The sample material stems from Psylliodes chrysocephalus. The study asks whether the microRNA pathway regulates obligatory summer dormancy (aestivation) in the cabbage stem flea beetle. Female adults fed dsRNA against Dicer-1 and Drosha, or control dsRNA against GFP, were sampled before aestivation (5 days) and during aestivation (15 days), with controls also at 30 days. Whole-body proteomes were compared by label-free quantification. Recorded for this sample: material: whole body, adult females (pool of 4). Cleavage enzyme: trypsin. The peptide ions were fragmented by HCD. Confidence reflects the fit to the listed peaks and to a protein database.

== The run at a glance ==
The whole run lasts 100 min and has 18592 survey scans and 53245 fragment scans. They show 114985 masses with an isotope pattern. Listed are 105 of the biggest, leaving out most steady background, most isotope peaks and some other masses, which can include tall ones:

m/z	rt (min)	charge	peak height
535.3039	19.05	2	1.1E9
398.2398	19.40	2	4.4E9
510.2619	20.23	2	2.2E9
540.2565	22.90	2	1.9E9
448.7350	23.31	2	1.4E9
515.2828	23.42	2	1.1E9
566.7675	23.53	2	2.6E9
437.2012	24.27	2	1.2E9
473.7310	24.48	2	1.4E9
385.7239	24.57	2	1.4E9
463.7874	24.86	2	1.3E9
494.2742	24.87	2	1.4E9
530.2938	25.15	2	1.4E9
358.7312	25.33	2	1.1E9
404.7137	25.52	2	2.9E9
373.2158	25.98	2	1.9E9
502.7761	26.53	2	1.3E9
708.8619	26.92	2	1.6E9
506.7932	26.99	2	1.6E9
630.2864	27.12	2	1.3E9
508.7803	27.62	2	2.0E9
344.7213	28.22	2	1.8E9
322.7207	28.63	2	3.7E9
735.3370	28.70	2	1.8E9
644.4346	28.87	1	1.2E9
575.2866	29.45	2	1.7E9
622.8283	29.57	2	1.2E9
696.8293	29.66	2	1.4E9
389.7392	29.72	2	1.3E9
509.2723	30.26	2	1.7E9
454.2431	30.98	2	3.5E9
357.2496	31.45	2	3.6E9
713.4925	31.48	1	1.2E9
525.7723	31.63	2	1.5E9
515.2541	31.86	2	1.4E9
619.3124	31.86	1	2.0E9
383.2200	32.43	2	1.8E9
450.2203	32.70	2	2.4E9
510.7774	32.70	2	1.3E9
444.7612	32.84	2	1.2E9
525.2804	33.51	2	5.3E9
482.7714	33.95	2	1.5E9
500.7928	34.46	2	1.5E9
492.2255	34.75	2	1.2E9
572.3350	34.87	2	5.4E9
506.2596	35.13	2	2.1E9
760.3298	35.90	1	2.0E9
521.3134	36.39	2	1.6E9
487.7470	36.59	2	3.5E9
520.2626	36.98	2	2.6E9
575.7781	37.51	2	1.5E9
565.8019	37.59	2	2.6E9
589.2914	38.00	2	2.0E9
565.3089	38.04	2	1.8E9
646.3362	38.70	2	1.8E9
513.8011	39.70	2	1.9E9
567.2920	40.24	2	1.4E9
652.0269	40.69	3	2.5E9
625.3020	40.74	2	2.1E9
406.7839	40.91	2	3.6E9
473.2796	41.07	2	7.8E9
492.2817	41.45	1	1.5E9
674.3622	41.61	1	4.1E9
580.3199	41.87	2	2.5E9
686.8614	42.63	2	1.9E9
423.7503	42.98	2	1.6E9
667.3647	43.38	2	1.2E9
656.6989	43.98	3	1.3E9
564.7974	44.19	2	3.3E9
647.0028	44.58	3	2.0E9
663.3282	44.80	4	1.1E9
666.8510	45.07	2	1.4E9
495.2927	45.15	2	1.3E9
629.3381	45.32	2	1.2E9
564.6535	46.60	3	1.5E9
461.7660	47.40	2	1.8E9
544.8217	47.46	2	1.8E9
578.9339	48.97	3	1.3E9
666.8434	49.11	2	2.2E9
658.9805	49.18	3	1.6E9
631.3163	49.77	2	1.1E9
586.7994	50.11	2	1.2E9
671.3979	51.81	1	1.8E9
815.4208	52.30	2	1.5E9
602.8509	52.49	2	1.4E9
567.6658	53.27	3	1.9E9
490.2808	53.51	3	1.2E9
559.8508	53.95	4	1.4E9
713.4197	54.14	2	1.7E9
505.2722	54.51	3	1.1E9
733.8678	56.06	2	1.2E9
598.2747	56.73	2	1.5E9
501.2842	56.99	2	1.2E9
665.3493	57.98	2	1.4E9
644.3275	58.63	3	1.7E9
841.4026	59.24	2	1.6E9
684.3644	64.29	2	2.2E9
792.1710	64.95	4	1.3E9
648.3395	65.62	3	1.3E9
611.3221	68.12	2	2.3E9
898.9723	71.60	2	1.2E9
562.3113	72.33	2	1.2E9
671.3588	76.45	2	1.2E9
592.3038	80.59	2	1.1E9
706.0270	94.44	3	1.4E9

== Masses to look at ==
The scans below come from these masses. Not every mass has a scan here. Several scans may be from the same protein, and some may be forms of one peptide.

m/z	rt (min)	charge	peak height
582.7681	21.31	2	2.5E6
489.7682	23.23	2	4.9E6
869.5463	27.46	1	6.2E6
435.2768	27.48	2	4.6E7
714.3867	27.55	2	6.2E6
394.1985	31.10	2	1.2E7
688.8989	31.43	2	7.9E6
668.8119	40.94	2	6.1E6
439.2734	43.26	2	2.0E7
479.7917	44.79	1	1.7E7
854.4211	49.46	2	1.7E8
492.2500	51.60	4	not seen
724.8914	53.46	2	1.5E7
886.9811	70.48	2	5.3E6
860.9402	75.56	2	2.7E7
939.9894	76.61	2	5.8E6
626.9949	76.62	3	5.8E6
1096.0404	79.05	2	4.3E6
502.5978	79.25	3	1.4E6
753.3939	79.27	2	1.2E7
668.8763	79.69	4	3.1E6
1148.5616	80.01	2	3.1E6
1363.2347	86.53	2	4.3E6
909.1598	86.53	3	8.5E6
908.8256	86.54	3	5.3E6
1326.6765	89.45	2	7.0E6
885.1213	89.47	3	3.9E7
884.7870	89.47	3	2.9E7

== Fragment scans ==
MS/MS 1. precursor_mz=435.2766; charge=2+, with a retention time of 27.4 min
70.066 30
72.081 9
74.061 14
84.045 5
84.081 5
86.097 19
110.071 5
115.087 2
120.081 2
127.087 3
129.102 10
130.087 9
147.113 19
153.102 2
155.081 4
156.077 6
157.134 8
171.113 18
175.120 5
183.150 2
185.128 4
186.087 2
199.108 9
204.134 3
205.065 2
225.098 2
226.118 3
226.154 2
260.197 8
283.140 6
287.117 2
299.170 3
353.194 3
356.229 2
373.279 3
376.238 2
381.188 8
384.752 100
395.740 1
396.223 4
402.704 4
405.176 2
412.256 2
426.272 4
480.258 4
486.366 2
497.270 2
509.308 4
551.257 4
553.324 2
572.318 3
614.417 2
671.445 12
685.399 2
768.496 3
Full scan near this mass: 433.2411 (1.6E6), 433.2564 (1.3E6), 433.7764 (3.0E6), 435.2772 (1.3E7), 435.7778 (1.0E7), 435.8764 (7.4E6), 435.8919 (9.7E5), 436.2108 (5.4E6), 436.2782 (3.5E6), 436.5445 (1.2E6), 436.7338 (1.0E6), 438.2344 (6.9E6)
Interpreted peaks:
147.11 y1 +K
260.20 y2 +L
373.28 y3 +L
486.37 y4 +I
614.42 y5 +Q
671.45 y6 +G
768.50 y7 +P
384.75 y7²⁺
199.11 b2 +TP
497.27 b5 +GQI
129.10 y1-H2O
130.09 y1-NH3
376.24 y7-NH3²⁺
74.06 a1
171.11 a2
426.27 parent-H2O²⁺
127.09 internal-PG-CO
155.08 internal-PG
186.09 internal-GQ
283.14 internal-PGQ
299.17 internal-GQI
396.22 internal-PGQI
412.26 internal-GQIL
509.31 internal-PGQIL
70.07 immonium P
84.05 immonium Q-NH3
84.08 immonium K-NH3
86.10 immonium L/I
First choice: TPGQILLK (0.99)
From: NADP-dependent oxidoreductase domain-containing protein (PSYICH_LOCUS10768, A0A9P0D1Q9)

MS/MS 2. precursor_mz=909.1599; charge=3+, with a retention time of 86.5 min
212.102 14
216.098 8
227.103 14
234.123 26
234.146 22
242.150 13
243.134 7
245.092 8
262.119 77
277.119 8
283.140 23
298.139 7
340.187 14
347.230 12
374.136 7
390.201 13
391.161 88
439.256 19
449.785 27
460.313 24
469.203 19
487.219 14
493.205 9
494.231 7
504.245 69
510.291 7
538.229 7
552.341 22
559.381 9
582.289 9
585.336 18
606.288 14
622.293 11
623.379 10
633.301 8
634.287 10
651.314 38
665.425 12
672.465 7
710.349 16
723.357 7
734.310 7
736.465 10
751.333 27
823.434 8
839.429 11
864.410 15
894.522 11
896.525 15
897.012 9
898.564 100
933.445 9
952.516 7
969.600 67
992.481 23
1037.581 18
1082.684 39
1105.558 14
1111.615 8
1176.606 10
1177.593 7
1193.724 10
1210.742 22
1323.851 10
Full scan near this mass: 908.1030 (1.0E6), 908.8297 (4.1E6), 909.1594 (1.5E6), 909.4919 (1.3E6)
Interpreted peaks:
234.15 y2 +SK
347.23 y3 +I
460.31 y4 +L
559.38 y5 +V
672.47 y6 +L
898.56 y8 +PE
449.79 y8²⁺
969.60 y9 +A
1082.68 y10 +L
1210.74 y11 +Q
1037.58 y19²⁺
262.12 b2 +NF
391.16 b3 +E
504.25 b4 +L
651.31 b5 +F
933.45 b8 +PAN
1193.72 y11-NH3
245.09 b2-NH3
374.14 b3-NH3
487.22 b4-NH3
633.30 b5-H2O
634.29 b5-NH3
234.12 a2
212.10 internal-NP
227.10 internal-PE
242.15 internal-LQ
243.13 internal-EL
277.12 internal-FE
283.14 internal-PAN
298.14 internal-APE
340.19 internal-PEL
390.20 internal-FEL
439.26 internal-PELV
469.20 internal-PNQE
552.34 internal-PELVL
582.29 internal-PNQEL
622.29 internal-PANPNQ
665.43 internal-PELVLI
710.35 internal-PNQELQ
First choice: NFELFPANPNQELQLAPELVLISK via the M+1 peak (0.99)
From: Cytochrome P450 (PSYICH_LOCUS8991, A0A9P0CV97)

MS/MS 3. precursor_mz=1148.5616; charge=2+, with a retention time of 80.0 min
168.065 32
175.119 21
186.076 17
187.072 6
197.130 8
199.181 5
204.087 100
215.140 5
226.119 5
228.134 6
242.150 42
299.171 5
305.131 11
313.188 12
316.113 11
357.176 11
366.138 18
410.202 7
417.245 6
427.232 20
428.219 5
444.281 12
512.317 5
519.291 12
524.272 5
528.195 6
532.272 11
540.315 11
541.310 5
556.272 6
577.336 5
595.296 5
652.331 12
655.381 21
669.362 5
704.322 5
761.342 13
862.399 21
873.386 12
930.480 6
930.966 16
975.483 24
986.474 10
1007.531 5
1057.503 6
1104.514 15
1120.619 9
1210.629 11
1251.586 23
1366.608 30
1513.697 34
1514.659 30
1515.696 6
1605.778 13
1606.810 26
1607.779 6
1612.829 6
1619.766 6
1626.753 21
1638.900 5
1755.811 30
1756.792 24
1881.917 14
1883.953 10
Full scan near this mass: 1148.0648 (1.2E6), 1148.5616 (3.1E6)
Interpreted peaks:
175.12 y1 +R
417.25 y3 +LE
532.27 y4 +D
761.34 y6 +ND
862.40 y7 +T
975.48 y8 +L
1104.51 y9 +E
1251.59 y10 +F
1366.61 y11 +D
1513.70 y12 +F
1626.75 y13 +L
1755.81 y14 +E
242.15 b2 +IQ
313.19 b3 +A
427.23 b4 +N
540.32 b5 +I
669.36 b6 +E
410.20 b4-NH3
652.33 b6-NH3
512.32 a5
299.17 internal-ANI
357.18 internal-NIE
First choice: IQANIELFDFELTNDDLER via the M+1 peak (0.99)
From: NADP-dependent oxidoreductase domain-containing protein (PSYICH_LOCUS10768, A0A9P0D1Q9)

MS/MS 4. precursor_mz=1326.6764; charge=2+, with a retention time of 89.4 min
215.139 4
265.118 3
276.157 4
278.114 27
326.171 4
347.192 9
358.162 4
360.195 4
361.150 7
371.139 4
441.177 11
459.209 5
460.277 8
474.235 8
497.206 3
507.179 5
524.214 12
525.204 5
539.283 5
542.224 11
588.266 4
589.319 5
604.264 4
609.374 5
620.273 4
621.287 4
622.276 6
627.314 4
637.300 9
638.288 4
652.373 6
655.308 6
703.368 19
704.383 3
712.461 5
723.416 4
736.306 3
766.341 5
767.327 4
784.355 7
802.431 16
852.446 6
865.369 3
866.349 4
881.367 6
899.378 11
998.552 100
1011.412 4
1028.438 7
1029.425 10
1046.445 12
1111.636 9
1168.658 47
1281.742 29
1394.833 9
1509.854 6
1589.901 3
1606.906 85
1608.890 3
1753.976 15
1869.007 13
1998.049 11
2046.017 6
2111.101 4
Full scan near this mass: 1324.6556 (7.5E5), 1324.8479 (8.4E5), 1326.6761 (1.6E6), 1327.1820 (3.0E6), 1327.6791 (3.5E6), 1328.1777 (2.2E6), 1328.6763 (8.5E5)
Interpreted peaks:
276.16 y2 +EK
347.19 y3 +A
460.28 y4 +L
589.32 y5 +E
703.37 y6 +N
802.43 y7 +V
998.55 y9 +PV
1111.64 y10 +L
1168.66 y11 +G
1281.74 y12 +L
1394.83 y13 +I
1509.85 y14 +D
1606.91 y15 +P
1753.98 y16 +F
1869.01 y17 +D
1998.05 y18 +E
278.11 b2 +YN
441.18 b3 +Y
542.22 b4 +T
655.31 b5 +L
784.36 b6 +E
899.38 b7 +D
1046.45 b8 +F
524.21 b4-H2O
525.20 b4-NH3
637.30 b5-H2O
638.29 b5-NH3
766.34 b6-H2O
767.33 b6-NH3
881.37 b7-H2O
1028.44 b8-H2O
1029.43 b8-NH3
2046.02 b18-H2O
627.31 a5
215.14 internal-TL
265.12 internal-YT
326.17 internal-PDI
358.16 internal-LED
459.21 internal-TLED
539.28 internal-PVVNE
First choice: YNYTLEDFPDILGLPVVNELAEK (0.99)
From: NADP-dependent oxidoreductase domain-containing protein (PSYICH_LOCUS10768, A0A9P0D1Q9)

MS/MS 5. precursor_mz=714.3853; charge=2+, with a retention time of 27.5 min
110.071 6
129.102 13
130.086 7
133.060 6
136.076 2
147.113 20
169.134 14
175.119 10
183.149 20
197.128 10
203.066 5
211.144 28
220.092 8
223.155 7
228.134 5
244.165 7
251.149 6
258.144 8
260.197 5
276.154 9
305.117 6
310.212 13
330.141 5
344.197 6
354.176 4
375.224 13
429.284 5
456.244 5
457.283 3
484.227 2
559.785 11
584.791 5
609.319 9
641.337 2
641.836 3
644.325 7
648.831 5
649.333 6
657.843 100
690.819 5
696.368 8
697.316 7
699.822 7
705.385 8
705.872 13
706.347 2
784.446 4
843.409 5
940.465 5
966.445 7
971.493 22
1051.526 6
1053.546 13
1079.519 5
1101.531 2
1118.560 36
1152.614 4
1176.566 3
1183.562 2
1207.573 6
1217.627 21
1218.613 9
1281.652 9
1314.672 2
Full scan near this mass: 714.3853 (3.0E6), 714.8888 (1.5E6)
Interpreted peaks:
147.11 y1 +K
276.15 y2 +E
375.22 y3 +V
644.33 y6 +PGD
971.49 y9 +GNR
1118.56 y10 +F
559.79 y10²⁺
1217.63 y11 +V
609.32 y11²⁺
1314.67 y12 +P
657.84 y12²⁺
211.14 b2 +LP
310.21 b3 +V
457.28 b4 +F
784.45 b7 +GNR
1053.55 b10 +PGD
1152.61 b11 +V
1281.65 b12 +E
641.34 b12²⁺
129.10 y1-H2O
130.09 y1-NH3
258.14 y2-H2O
1101.53 y10-NH3
648.83 y12-H2O²⁺
649.33 y12-NH3²⁺
183.15 a2
429.28 a4
705.39 parent-H2O²⁺
705.87 parent-NH3²⁺
169.13 internal-PV-CO
197.13 internal-PV
344.20 internal-PVF
641.84 b12²⁺+i
First choice: LPVFGNRPGDVEK (0.99)
From: NADP-dependent oxidoreductase domain-containing protein (PSYICH_LOCUS10768, A0A9P0D1Q9)

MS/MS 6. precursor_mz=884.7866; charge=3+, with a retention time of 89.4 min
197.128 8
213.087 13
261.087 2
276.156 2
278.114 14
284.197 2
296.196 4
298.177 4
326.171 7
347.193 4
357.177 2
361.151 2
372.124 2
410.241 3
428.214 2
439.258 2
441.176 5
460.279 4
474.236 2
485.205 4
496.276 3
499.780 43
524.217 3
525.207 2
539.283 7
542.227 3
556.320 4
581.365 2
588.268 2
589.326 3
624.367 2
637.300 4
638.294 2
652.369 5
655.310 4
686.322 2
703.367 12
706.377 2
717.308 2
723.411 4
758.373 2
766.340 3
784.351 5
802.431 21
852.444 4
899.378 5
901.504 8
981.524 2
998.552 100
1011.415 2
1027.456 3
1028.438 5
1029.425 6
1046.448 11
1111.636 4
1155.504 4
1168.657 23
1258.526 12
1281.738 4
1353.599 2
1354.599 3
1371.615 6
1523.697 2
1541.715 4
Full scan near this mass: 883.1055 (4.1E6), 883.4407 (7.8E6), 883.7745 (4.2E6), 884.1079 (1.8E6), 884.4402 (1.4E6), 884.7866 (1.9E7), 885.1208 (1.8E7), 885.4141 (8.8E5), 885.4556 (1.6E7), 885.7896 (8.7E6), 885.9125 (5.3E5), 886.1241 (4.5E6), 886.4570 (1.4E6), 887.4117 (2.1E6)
The same neutral mass as scan 4, in a different charge state and at about the same time. Shared peaks include scan 4's y3, y4, y6, y7, y9, y10, y11 and y12.
Interpreted peaks:
276.16 y2 +EK
347.19 y3 +A
460.28 y4 +L
703.37 y6 +NE
802.43 y7 +V
901.50 y8 +V
998.55 y9 +P
499.78 y9²⁺
1111.64 y10 +L
556.32 y10²⁺
1168.66 y11 +G
1281.74 y12 +L
278.11 b2 +YN
441.18 b3 +Y
542.23 b4 +T
655.31 b5 +L
784.35 b6 +E
899.38 b7 +D
1046.45 b8 +F
1258.53 b10 +PD
1371.62 b11 +I
1541.72 b13 +LG
981.52 y9-NH3
261.09 b2-NH3
524.22 b4-H2O
637.30 b5-H2O
766.34 b6-H2O
1028.44 b8-H2O
1029.43 b8-NH3
1353.60 b11-H2O
1523.70 b13-H2O
197.13 internal-PV
213.09 internal-PD
284.20 internal-ILG
296.20 internal-PVV
326.17 internal-PDI
357.18 internal-NEL
410.24 internal-PVVN
428.21 internal-NELA
439.26 internal-PDIL
496.28 internal-PDILG
539.28 internal-PVVNE
652.37 internal-PVVNEL
1354.60 b11-H2O+i
First choice: YNYTLEDFPDILGLPVVNELAEK (0.99)
From: NADP-dependent oxidoreductase domain-containing protein (PSYICH_LOCUS10768, A0A9P0D1Q9)

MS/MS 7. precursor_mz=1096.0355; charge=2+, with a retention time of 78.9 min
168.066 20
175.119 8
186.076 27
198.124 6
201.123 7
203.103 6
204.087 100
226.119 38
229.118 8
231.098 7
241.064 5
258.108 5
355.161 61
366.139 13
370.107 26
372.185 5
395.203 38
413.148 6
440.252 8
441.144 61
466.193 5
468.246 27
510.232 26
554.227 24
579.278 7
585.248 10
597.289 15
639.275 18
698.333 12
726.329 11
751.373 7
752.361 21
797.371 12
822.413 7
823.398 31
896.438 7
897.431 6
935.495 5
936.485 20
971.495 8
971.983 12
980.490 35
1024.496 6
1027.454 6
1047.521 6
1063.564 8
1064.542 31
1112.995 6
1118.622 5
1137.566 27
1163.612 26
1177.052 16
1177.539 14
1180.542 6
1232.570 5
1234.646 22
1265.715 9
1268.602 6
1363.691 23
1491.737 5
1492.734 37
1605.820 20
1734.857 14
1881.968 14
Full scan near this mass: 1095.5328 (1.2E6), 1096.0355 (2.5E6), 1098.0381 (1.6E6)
Interpreted peaks:
175.12 y1 +R
395.20 y3 +GY
510.23 y4 +N[Deamidated]
639.28 y5 +E
752.36 y6 +L
823.40 y7 +A
936.49 y8 +L
1064.54 y9 +Q
1163.61 y10 +V
1234.65 y11 +A
1363.69 y12 +E
1492.73 y13 +E
1605.82 y14 +I
1734.86 y15 +E
980.49 y17²⁺ +PQ
231.10 b2 +TE
585.25 b5 +PQE
698.33 b6 +I
1027.45 b9 +EEA
1047.52 y9-NH3
971.50 y17-H2O²⁺
971.98 y17-NH3²⁺
203.10 a2
355.16 internal-EPQ
468.25 internal-PQEI
597.29 internal-PQEIE
726.33 internal-PQEIEE
First choice: TEPQEIEEAVQLALEN[Deamidated]GYR via the M+1 peak (0.90)
From: NADP-dependent oxidoreductase domain-containing protein (PSYICH_LOCUS10768, A0A9P0D1Q9)

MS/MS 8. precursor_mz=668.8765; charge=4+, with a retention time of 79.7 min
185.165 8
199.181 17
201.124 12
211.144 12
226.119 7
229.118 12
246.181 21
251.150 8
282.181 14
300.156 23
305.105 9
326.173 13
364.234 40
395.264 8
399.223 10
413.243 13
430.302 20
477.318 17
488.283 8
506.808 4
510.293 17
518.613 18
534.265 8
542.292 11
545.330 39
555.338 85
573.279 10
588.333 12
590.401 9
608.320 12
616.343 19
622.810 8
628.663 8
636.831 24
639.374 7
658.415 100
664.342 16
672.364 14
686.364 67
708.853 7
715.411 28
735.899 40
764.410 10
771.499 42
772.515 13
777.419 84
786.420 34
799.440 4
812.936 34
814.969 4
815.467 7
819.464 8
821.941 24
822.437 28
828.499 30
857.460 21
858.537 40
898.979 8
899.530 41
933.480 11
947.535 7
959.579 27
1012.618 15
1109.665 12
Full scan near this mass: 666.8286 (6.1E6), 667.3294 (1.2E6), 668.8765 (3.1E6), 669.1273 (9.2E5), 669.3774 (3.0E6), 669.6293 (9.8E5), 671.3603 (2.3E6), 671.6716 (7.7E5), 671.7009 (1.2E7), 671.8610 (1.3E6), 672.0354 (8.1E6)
Interpreted peaks:
246.18 y2 +VK
430.30 y4 +AL
545.33 y5 +D
658.42 y6 +I
771.50 y7 +L
858.54 y8 +S
959.58 y9 +T
364.23 b3 +IIH
477.32 b4 +L
590.40 b5 +L
947.54 b8 +NDQ
608.32 b10²⁺ +HM
636.83 b11²⁺ +G
686.36 b12²⁺ +V
735.90 b13²⁺ +V
786.42 b14²⁺ +T
821.94 b15²⁺ +A
857.46 b16²⁺ +A
672.36 b19³⁺ +TSL
506.81 y10-H2O²⁺
777.42 b14-H2O²⁺
812.94 b15-H2O²⁺
898.98 b17-H2O²⁺
199.18 a2
201.12 internal-VT
229.12 internal-ID
251.15 internal-IH
300.16 internal-IDA
399.22 internal-DALV
413.24 internal-LIDA
822.44 b15²⁺+i
First choice: IIHLLNDQHMGVVTAATSLIDALVK (0.99)
From: AP-2 complex subunit alpha (PSYICH_LOCUS4637, A0A9P0CQT6)

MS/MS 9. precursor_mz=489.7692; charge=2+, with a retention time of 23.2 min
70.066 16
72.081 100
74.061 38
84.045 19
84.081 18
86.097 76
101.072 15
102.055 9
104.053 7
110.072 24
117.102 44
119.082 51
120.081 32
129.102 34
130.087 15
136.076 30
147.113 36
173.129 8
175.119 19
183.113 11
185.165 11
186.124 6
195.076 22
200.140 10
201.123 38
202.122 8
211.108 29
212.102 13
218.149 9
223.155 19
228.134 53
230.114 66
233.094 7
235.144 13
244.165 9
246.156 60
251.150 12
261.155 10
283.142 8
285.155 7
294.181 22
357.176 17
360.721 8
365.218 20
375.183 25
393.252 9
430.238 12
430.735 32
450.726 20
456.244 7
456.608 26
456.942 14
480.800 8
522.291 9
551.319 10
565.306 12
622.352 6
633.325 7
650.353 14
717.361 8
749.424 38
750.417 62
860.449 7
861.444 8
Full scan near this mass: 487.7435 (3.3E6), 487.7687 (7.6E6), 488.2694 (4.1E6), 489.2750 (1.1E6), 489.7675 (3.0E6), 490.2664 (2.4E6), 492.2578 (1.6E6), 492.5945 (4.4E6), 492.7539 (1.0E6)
Interpreted peaks:
147.11 y1 +K
294.18 y2 +F
393.25 y3 +V
522.29 y4 +E
650.35 y5 +Q
749.42 y6 +V
230.11 b2 +TQ
129.10 y1-H2O
130.09 y1-NH3
633.33 y5-NH3
860.45 y7-NH3
430.24 y7-H2O²⁺
430.74 y7-NH3²⁺
212.10 b2-H2O
74.06 a1
202.12 a2
357.18 internal-VQE
456.24 internal-VQEV
72.08 immonium V
84.05 immonium E-H2O
84.08 immonium K-NH3
101.07 immonium Q
102.06 immonium E
120.08 immonium F
First choice: TQVQEVFK (0.90)
From: AP-2 complex subunit alpha (PSYICH_LOCUS4637, A0A9P0CQT6)

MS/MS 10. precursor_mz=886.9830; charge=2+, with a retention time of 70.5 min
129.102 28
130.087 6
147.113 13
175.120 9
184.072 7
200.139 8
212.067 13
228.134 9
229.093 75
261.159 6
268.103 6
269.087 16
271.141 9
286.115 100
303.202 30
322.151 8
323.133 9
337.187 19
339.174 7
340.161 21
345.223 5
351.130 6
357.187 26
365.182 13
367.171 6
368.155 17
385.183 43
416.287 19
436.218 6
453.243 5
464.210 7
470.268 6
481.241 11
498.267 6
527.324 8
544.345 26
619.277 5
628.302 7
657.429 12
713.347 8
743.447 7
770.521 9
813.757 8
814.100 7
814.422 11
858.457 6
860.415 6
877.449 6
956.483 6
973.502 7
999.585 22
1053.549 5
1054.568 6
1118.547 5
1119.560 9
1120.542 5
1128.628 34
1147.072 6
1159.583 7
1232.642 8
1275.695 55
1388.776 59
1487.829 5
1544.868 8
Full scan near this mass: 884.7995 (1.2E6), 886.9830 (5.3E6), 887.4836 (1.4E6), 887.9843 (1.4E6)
Interpreted peaks:
147.11 y1 +K
303.20 y3 +GV
416.29 y4 +I
544.35 y5 +Q
657.43 y6 +I
999.59 y9 +NDL
1128.63 y10 +E
1275.70 y11 +F
1388.78 y12 +L
1544.87 y14 +GV
229.09 b2 +NN
286.12 b3 +G
385.18 b4 +V
498.27 b5 +L
129.10 y1-H2O
130.09 y1-NH3
527.32 y5-NH3
212.07 b2-NH3
268.10 b3-H2O
269.09 b3-NH3
367.17 b4-H2O
368.16 b4-NH3
481.24 b5-NH3
357.19 a4
261.16 internal-LF
271.14 internal-NGV
First choice: NNGVLFENDLIQIGVK (0.99)
From: AP-2 complex subunit alpha (PSYICH_LOCUS4637, A0A9P0CQT6)

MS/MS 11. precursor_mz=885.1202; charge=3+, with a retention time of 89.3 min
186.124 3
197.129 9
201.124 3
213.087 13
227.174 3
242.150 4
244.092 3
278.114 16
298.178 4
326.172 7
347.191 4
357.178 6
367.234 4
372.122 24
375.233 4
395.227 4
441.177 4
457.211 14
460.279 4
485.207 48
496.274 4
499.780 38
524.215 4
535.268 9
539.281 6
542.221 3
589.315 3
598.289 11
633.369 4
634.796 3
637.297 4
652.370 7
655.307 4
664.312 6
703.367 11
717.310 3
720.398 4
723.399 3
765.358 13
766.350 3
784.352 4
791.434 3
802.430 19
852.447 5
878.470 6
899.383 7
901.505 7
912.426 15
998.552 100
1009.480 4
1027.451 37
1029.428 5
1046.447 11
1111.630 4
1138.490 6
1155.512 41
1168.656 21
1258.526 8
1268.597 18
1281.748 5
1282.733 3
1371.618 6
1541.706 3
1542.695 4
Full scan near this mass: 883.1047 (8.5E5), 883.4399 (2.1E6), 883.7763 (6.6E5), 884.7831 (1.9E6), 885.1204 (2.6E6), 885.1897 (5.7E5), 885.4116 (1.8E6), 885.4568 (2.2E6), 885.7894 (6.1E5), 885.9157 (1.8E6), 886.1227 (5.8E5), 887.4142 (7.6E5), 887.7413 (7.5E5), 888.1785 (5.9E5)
Interpreted peaks:
347.19 y3 +AEK
460.28 y4 +L
589.32 y5 +E
703.37 y6 +N
802.43 y7 +V
901.51 y8 +V
998.55 y9 +P
499.78 y9²⁺
1111.63 y10 +L
1168.66 y11 +G
1281.75 y12 +L
278.11 b2 +YN
441.18 b3 +Y
542.22 b4 +T
655.31 b5 +L
784.35 b6 +E
899.38 b7 +D
1046.45 b8 +F
1258.53 b10 +PD
1371.62 b11 +I
1541.71 b13 +LG
524.22 b4-H2O
637.30 b5-H2O
766.35 b6-H2O
1029.43 b8-NH3
197.13 internal-PV
213.09 internal-PD
227.17 internal-IL
244.09 internal-NE
326.17 internal-PDI
357.18 internal-NEL
367.23 internal-GLPV
496.27 internal-PDILG
539.28 internal-PVVNE
652.37 internal-PVVNEL
First choice: YNYTLEDFPDILGLPVVNELAEK via the M+1 peak (0.99)
From: NADP-dependent oxidoreductase domain-containing protein (PSYICH_LOCUS10768, A0A9P0D1Q9)

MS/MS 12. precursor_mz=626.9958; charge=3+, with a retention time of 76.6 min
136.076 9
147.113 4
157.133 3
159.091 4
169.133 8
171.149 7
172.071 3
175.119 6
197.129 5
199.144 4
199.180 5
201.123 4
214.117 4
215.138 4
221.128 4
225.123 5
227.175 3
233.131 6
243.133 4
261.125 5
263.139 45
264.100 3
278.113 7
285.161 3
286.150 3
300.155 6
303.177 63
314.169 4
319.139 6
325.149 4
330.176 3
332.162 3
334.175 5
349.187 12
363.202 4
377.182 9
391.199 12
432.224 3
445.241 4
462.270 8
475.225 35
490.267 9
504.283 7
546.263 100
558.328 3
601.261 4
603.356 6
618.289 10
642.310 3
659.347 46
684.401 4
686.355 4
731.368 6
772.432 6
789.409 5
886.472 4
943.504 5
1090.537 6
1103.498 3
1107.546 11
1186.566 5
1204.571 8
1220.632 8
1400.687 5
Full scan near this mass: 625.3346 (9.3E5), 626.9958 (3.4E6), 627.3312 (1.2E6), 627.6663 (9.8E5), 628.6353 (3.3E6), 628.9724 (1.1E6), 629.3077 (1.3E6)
Interpreted peaks:
175.12 y1 +R
303.18 y2 +Q
475.23 y4 +GD
546.26 y5 +A
659.35 y6 +I
330.18 y6²⁺
772.43 y7 +L
886.47 y8 +N
943.50 y9 +G
214.12 b3 +VGG
377.18 b4 +Y
490.27 b5 +I
603.36 b6 +L
789.41 b8 +GE
1107.55 b11 +FGN
1220.63 b12 +L
286.15 y2-NH3
686.36 y13-H2O²⁺
349.19 a4
462.27 a5
172.07 internal-GN
199.18 internal-IL-CO
227.18 internal-IL
278.11 internal-GGY
300.16 internal-LGE
319.14 internal-FGN
334.18 internal-GYI
391.20 internal-GGYI
432.22 internal-FGNL
136.08 immonium Y
First choice: VGGYILGEFGNLIAGDQR (0.99)
From: AP-2 complex subunit alpha (PSYICH_LOCUS4637, A0A9P0CQT6)

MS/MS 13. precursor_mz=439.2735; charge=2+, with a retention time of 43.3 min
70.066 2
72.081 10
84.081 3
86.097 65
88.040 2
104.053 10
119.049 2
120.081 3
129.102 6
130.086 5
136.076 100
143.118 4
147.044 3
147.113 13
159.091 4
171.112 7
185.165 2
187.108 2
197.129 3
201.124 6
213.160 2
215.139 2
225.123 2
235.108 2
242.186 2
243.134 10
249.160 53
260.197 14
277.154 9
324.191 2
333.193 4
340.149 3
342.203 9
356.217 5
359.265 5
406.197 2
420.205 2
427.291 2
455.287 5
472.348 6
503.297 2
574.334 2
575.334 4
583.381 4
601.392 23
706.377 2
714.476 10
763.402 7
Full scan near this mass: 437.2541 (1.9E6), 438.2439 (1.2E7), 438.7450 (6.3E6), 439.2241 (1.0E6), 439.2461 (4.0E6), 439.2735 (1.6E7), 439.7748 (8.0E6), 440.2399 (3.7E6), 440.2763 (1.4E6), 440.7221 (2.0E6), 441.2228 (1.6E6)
Interpreted peaks:
147.11 y1 +K
260.20 y2 +I
359.27 y3 +V
472.35 y4 +L
601.39 y5 +E
714.48 y6 +L
277.15 b2 +YL
406.20 b3 +E
129.10 y1-H2O
130.09 y1-NH3
242.19 y2-H2O
583.38 y5-H2O
249.16 a2
185.17 internal-LV-CO
213.16 internal-LV
215.14 internal-LE-CO
225.12 internal-LE-H2O
243.13 internal-LE
324.19 internal-ELV-H2O
342.20 internal-ELV
356.22 internal-LEL
455.29 internal-LELV
72.08 immonium V
84.08 immonium K-NH3
86.10 immonium L/I
136.08 immonium Y
First choice: YLELVIK (0.99)
From: Cytochrome P450 (PSYICH_LOCUS8991, A0A9P0CV97)

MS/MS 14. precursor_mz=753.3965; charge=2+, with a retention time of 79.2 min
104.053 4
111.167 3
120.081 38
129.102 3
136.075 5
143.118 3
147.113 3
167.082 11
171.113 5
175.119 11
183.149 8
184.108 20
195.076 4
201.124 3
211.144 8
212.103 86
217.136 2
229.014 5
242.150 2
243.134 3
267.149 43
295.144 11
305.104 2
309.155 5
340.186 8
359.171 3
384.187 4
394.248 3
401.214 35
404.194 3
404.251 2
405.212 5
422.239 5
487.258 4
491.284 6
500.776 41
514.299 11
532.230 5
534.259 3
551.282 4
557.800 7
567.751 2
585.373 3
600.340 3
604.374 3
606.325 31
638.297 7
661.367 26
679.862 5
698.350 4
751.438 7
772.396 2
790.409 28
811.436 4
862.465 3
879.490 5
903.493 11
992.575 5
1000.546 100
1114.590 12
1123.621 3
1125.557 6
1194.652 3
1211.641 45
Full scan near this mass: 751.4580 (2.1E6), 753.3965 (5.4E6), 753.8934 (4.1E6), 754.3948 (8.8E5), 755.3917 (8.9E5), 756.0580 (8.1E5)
Interpreted peaks:
175.12 y1 +R
401.21 y3 +PE
514.30 y4 +I
661.37 y5 +F
790.41 y6 +E
903.49 y7 +L
1000.55 y8 +P
500.78 y8²⁺
1114.59 y9 +N
557.80 y9²⁺
1211.64 y10 +P
606.33 y10²⁺
679.86 y11²⁺ +F
295.14 b2 +FF
384.19 y3-NH3
772.40 y6-H2O
267.15 a2
183.15 internal-PL-CO
184.11 internal-PN-CO
211.14 internal-PL
212.10 internal-PN
243.13 internal-LE
309.16 internal-PNP
340.19 internal-PLE
359.17 internal-FPN
422.24 internal-PNPL
487.26 internal-PLEF
551.28 internal-PNPLE
600.34 internal-PLEFI
698.35 internal-PNPLEF
120.08 immonium F
First choice: FFPNPLEFIPER (0.99)
From: Cytochrome P450 (PSYICH_LOCUS8991, A0A9P0CV97)

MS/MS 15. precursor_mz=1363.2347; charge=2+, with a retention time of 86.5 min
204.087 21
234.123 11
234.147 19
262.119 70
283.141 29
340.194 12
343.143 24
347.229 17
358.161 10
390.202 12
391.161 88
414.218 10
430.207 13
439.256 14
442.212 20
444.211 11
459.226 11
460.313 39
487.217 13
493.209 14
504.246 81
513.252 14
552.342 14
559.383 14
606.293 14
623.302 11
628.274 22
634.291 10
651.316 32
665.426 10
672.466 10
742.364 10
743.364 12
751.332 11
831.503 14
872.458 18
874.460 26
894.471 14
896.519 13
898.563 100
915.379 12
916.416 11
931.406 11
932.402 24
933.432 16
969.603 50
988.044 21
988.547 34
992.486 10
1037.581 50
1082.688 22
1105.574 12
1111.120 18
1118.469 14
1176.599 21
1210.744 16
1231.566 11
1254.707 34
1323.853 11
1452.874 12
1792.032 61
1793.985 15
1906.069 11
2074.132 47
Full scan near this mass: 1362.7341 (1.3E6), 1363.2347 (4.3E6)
Interpreted peaks:
234.15 y2 +SK
347.23 y3 +I
460.31 y4 +L
559.38 y5 +V
672.47 y6 +L
898.56 y8 +PE
969.60 y9 +A
1082.69 y10 +L
1210.74 y11 +Q
1452.87 y13 +EL
1792.03 y16 +PNQ
896.52 y16²⁺
1906.07 y17 +N
2074.13 y19 +PA
1037.58 y19²⁺
1111.12 y20²⁺ +F
262.12 b2 +NF
391.16 b3 +E
504.25 b4 +L
651.32 b5 +F
487.22 b4-NH3
634.29 b5-NH3
916.42 b8-NH3
234.12 a2
283.14 internal-PAN
390.20 internal-FEL
430.21 internal-FPAN
439.26 internal-PELV
552.34 internal-PELVL
665.43 internal-PELVLI
First choice: NFELFPANPNQELQLAPELVLISK via the M+1 peak (0.99)
From: Cytochrome P450 (PSYICH_LOCUS8991, A0A9P0CV97)

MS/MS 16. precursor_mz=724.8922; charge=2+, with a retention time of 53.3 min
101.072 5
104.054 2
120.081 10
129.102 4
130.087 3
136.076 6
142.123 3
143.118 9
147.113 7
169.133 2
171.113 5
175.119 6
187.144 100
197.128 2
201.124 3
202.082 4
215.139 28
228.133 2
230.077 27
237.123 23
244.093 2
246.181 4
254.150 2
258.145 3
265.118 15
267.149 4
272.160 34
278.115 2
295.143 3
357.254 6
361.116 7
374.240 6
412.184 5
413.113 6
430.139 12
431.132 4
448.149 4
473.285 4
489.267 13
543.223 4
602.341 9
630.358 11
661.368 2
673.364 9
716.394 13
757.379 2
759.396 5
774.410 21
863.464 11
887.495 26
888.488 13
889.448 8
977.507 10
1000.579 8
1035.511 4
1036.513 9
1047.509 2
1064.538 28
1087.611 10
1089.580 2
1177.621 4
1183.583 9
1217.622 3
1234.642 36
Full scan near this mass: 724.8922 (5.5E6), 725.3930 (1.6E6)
Interpreted peaks:
147.11 y1 +K
246.18 y2 +V
374.24 y3 +Q
489.27 y4 +D
716.39 y6 +NI
863.46 y7 +F
977.51 y8 +N
1064.54 y9 +S
1177.62 y10 +L
1234.64 y11 +G
215.14 b2 +TI
272.16 b3 +G
129.10 y1-H2O
130.09 y1-NH3
1047.51 y9-NH3
1217.62 y11-NH3
197.13 b2-H2O
254.15 b3-H2O
187.14 a2
143.12 internal-IG-CO
171.11 internal-IG
201.12 internal-LS
202.08 internal-SN
228.13 internal-NI
244.09 internal-DQ
258.15 internal-GLS
101.07 immonium Q
120.08 immonium F
First choice: TIGLSNFNIDQVK (0.99)
From: NADP-dependent oxidoreductase domain-containing protein (PSYICH_LOCUS10768, A0A9P0D1Q9)
Probable co-eluting peptide: TYFFEEPTSLGR/2 at m/z 723.85, with y1 175.12, b2 265.12, b3 412.18, y6 630.36, y7 759.40, y9 1035.51

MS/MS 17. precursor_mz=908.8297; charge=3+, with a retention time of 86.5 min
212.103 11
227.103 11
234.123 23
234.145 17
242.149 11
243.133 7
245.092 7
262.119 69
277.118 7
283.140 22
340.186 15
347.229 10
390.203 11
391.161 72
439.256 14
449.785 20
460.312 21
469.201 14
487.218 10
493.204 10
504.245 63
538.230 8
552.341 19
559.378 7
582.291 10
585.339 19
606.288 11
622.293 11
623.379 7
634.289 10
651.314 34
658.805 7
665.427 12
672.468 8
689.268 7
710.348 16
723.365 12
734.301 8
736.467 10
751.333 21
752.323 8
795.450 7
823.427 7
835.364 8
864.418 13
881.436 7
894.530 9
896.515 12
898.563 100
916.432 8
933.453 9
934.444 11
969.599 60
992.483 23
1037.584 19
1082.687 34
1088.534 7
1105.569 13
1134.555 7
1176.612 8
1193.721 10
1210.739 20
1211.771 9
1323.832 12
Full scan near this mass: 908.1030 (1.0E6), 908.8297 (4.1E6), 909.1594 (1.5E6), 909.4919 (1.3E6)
Interpreted peaks:
234.15 y2 +SK
347.23 y3 +I
460.31 y4 +L
559.38 y5 +V
672.47 y6 +L
898.56 y8 +PE
449.79 y8²⁺
969.60 y9 +A
1082.69 y10 +L
1210.74 y11 +Q
1323.83 y12 +L
896.52 y16²⁺
1037.58 y19²⁺ +PAN
262.12 b2 +NF
391.16 b3 +E
504.25 b4 +L
651.31 b5 +F
933.45 b8 +PAN
1193.72 y11-NH3
245.09 b2-NH3
487.22 b4-NH3
634.29 b5-NH3
234.12 a2
212.10 internal-NP
227.10 internal-PE
242.15 internal-LQ
243.13 internal-EL
277.12 internal-FE
283.14 internal-PAN
340.19 internal-PEL
390.20 internal-FEL
439.26 internal-PELV
469.20 internal-PNQE
552.34 internal-PELVL
582.29 internal-PNQEL
622.29 internal-PANPNQ
665.43 internal-PELVLI
710.35 internal-PNQELQ
First choice: NFELFPANPNQELQLAPELVLISK (0.99)
From: Cytochrome P450 (PSYICH_LOCUS8991, A0A9P0CV97)

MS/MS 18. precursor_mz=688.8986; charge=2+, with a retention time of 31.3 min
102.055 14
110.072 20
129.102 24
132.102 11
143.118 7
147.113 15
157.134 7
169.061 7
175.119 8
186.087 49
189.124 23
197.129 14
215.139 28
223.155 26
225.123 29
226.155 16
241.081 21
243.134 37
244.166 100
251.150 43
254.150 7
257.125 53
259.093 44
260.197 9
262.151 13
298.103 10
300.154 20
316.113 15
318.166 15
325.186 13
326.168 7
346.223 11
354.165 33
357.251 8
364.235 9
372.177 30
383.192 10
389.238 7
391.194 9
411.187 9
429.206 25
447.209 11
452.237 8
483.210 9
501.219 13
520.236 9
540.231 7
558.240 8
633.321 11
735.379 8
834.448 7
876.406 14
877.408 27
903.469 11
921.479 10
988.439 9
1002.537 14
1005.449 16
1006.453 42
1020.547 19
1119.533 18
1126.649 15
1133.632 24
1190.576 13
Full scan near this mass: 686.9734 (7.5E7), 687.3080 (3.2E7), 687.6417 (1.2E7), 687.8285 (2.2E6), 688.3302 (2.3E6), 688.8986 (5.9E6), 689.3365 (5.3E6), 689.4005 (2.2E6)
Interpreted peaks:
147.11 y1 +K
244.17 y2 +P
357.25 y3 +I
1126.65 y10
251.15 b2 +HL
364.24 b3 +I
735.38 b6 +QQD
834.45 b7 +V
921.48 b8 +S
1020.55 b9 +V
1133.63 b10 +I
129.10 y1-H2O
226.16 y2-H2O
346.22 b3-H2O
903.47 b8-H2O
452.24 b8-H2O²⁺
1002.54 b9-H2O
223.16 a2
110.07 immonium H
First choice: HLIQQDVSVIPK (0.99)
From: NADP-dependent oxidoreductase domain-containing protein (PSYICH_LOCUS10768, A0A9P0D1Q9)

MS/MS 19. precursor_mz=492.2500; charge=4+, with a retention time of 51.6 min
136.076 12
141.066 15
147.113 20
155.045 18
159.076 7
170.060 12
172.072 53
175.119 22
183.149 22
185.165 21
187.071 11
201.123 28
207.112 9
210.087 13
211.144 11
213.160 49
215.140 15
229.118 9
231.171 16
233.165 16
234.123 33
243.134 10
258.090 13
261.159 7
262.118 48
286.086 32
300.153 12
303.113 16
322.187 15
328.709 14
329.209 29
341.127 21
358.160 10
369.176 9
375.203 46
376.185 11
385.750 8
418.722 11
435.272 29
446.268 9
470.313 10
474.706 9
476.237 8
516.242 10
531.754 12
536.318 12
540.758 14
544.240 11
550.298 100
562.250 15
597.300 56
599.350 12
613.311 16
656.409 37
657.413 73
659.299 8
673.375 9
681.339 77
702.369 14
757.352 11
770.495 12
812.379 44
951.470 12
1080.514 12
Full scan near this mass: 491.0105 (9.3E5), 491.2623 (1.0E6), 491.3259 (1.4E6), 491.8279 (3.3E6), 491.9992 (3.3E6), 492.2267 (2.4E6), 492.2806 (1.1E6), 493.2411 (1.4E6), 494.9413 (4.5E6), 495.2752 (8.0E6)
Interpreted peaks:
147.11 y1 +K
951.47 y7
476.24 y7²⁺
1080.51 y8 +E
540.76 y8²⁺
597.30 y9²⁺ +I
229.12 b2 +LD
659.30 b6
531.75 y8-H2O²⁺
201.12 a2
First choice: LDVESDIIETWKEMEK via the M+1 peak (0.45)
From: NADP-dependent oxidoreductase domain-containing protein (PSYICH_LOCUS10768, A0A9P0D1Q9), if the peptide is right

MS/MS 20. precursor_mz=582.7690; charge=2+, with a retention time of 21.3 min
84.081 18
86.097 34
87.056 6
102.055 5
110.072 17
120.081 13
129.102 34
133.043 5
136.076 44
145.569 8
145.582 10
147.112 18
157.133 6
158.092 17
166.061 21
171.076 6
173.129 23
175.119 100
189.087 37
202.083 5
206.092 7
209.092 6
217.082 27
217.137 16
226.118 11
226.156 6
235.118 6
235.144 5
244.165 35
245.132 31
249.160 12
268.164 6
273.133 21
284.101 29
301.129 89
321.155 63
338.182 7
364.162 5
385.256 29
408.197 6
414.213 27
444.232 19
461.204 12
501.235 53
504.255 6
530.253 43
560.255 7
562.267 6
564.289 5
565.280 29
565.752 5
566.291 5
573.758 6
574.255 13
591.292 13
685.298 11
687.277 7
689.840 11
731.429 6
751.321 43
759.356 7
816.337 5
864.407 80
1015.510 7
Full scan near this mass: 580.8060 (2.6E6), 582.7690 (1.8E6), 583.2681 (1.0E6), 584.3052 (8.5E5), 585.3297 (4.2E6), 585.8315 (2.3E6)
Interpreted peaks:
175.12 y1 +R
504.26 y4 +PMT
591.29 y5 +S
751.32 y6 +C[Carbamidomethyl]
864.41 y7 +L
501.24 y8²⁺ +H
301.13 b2 +YH
414.21 b3 +L
158.09 y1-NH3
273.13 a2
573.76 parent-H2O²⁺
86.10 immonium L/I
110.07 immonium H
133.04 immonium C(cam)
136.08 immonium Y
First choice: YHLC[Carbamidomethyl]SPMTR (0.99)
From: AP-2 complex subunit alpha (PSYICH_LOCUS4637, A0A9P0CQT6)

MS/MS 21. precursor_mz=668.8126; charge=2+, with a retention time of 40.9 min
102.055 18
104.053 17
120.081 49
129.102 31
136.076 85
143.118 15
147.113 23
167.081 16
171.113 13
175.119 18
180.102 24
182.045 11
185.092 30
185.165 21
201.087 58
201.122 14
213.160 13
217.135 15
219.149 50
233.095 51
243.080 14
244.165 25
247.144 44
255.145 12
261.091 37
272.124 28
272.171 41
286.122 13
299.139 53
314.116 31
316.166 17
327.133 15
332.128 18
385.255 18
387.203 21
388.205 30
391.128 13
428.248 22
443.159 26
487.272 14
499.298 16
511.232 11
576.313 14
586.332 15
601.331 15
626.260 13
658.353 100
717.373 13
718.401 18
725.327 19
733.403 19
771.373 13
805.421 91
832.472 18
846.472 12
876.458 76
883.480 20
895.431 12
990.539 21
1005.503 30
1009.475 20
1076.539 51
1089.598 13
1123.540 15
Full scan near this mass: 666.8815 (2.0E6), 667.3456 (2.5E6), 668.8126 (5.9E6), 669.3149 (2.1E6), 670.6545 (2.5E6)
Interpreted peaks:
175.12 y1 +R
272.17 y2 +P
385.26 y3 +I
601.33 y5 +SE
658.35 y6 +G
805.42 y7 +F
876.46 y8 +A
1005.50 y9 +E
1076.54 y10 +A
261.09 b2 +EM
332.13 b3 +A
255.15 y2-NH3
243.08 b2-H2O
314.12 b3-H2O
443.16 b4-H2O
102.06 a1
233.10 a2
201.09 internal-AE
272.12 internal-AEA
104.05 immonium M
120.08 immonium F
First choice: EMAEAFGSEIPR (0.99)
From: AP-2 complex subunit alpha (PSYICH_LOCUS4637, A0A9P0CQT6)

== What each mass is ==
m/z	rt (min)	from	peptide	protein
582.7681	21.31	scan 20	YHLC[Carbamidomethyl]SPMTR	AP-2 complex subunit alpha (A0A9P0CQT6)
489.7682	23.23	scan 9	TQVQEVFK	AP-2 complex subunit alpha (A0A9P0CQT6)
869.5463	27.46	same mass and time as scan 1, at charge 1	TPGQILLK	NADP-dependent oxidoreductase domain-containing protein (A0A9P0D1Q9)
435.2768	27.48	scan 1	TPGQILLK	NADP-dependent oxidoreductase domain-containing protein (A0A9P0D1Q9)
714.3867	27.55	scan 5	LPVFGNRPGDVEK	NADP-dependent oxidoreductase domain-containing protein (A0A9P0D1Q9)
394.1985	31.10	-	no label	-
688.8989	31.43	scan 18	HLIQQDVSVIPK	NADP-dependent oxidoreductase domain-containing protein (A0A9P0D1Q9)
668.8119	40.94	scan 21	EMAEAFGSEIPR	AP-2 complex subunit alpha (A0A9P0CQT6)
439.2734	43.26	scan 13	YLELVIK	Cytochrome P450 (A0A9P0CV97)
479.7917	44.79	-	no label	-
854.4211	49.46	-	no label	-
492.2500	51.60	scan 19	LDVESDIIETWKEMEK via the M+1 peak (only a guess)	NADP-dependent oxidoreductase domain-containing protein (A0A9P0D1Q9), if the peptide is right
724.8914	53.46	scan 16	TIGLSNFNIDQVK	NADP-dependent oxidoreductase domain-containing protein (A0A9P0D1Q9)
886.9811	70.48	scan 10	NNGVLFENDLIQIGVK	AP-2 complex subunit alpha (A0A9P0CQT6)
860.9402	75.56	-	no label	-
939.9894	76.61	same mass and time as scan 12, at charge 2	VGGYILGEFGNLIAGDQR	AP-2 complex subunit alpha (A0A9P0CQT6)
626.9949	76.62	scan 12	VGGYILGEFGNLIAGDQR	AP-2 complex subunit alpha (A0A9P0CQT6)
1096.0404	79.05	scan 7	TEPQEIEEAVQLALEN[Deamidated]GYR via the M+1 peak	NADP-dependent oxidoreductase domain-containing protein (A0A9P0D1Q9)
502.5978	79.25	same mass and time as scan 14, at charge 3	FFPNPLEFIPER	Cytochrome P450 (A0A9P0CV97)
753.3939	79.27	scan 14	FFPNPLEFIPER	Cytochrome P450 (A0A9P0CV97)
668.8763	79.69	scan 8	IIHLLNDQHMGVVTAATSLIDALVK	AP-2 complex subunit alpha (A0A9P0CQT6)
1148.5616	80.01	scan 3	IQANIELFDFELTNDDLER via the M+1 peak	NADP-dependent oxidoreductase domain-containing protein (A0A9P0D1Q9)
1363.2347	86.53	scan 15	NFELFPANPNQELQLAPELVLISK via the M+1 peak	Cytochrome P450 (A0A9P0CV97)
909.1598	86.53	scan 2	NFELFPANPNQELQLAPELVLISK via the M+1 peak	Cytochrome P450 (A0A9P0CV97)
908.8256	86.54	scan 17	NFELFPANPNQELQLAPELVLISK	Cytochrome P450 (A0A9P0CV97)
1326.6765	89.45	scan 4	YNYTLEDFPDILGLPVVNELAEK	NADP-dependent oxidoreductase domain-containing protein (A0A9P0D1Q9)
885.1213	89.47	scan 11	YNYTLEDFPDILGLPVVNELAEK via the M+1 peak	NADP-dependent oxidoreductase domain-containing protein (A0A9P0D1Q9)
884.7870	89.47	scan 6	YNYTLEDFPDILGLPVVNELAEK	NADP-dependent oxidoreductase domain-containing protein (A0A9P0D1Q9)

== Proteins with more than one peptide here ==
- Scans 1, 3, 4, 5, 6, 7, 11, 16 and 18: 7 peptides of NADP-dependent oxidoreductase domain-containing protein (PSYICH_LOCUS10768, A0A9P0D1Q9). These scans cover residues 22-40, 78-90, 158-170, 226-248, 252-271 and 278-296 of its 326 residues. Scan 19 may belong here too.
- Scans 2, 13, 14, 15 and 17: 3 peptides of Cytochrome P450 (PSYICH_LOCUS8991, A0A9P0CV97). These scans cover residues 359-365, 411-422 and 464-487 of its 498 residues.
- Scans 8, 9, 10, 12, 20 and 21: 6 peptides of AP-2 complex subunit alpha (PSYICH_LOCUS4637, A0A9P0CQT6). These scans cover residues 141-152, 191-215, 499-516, 530-538, 557-564 and 738-753 of its 965 residues.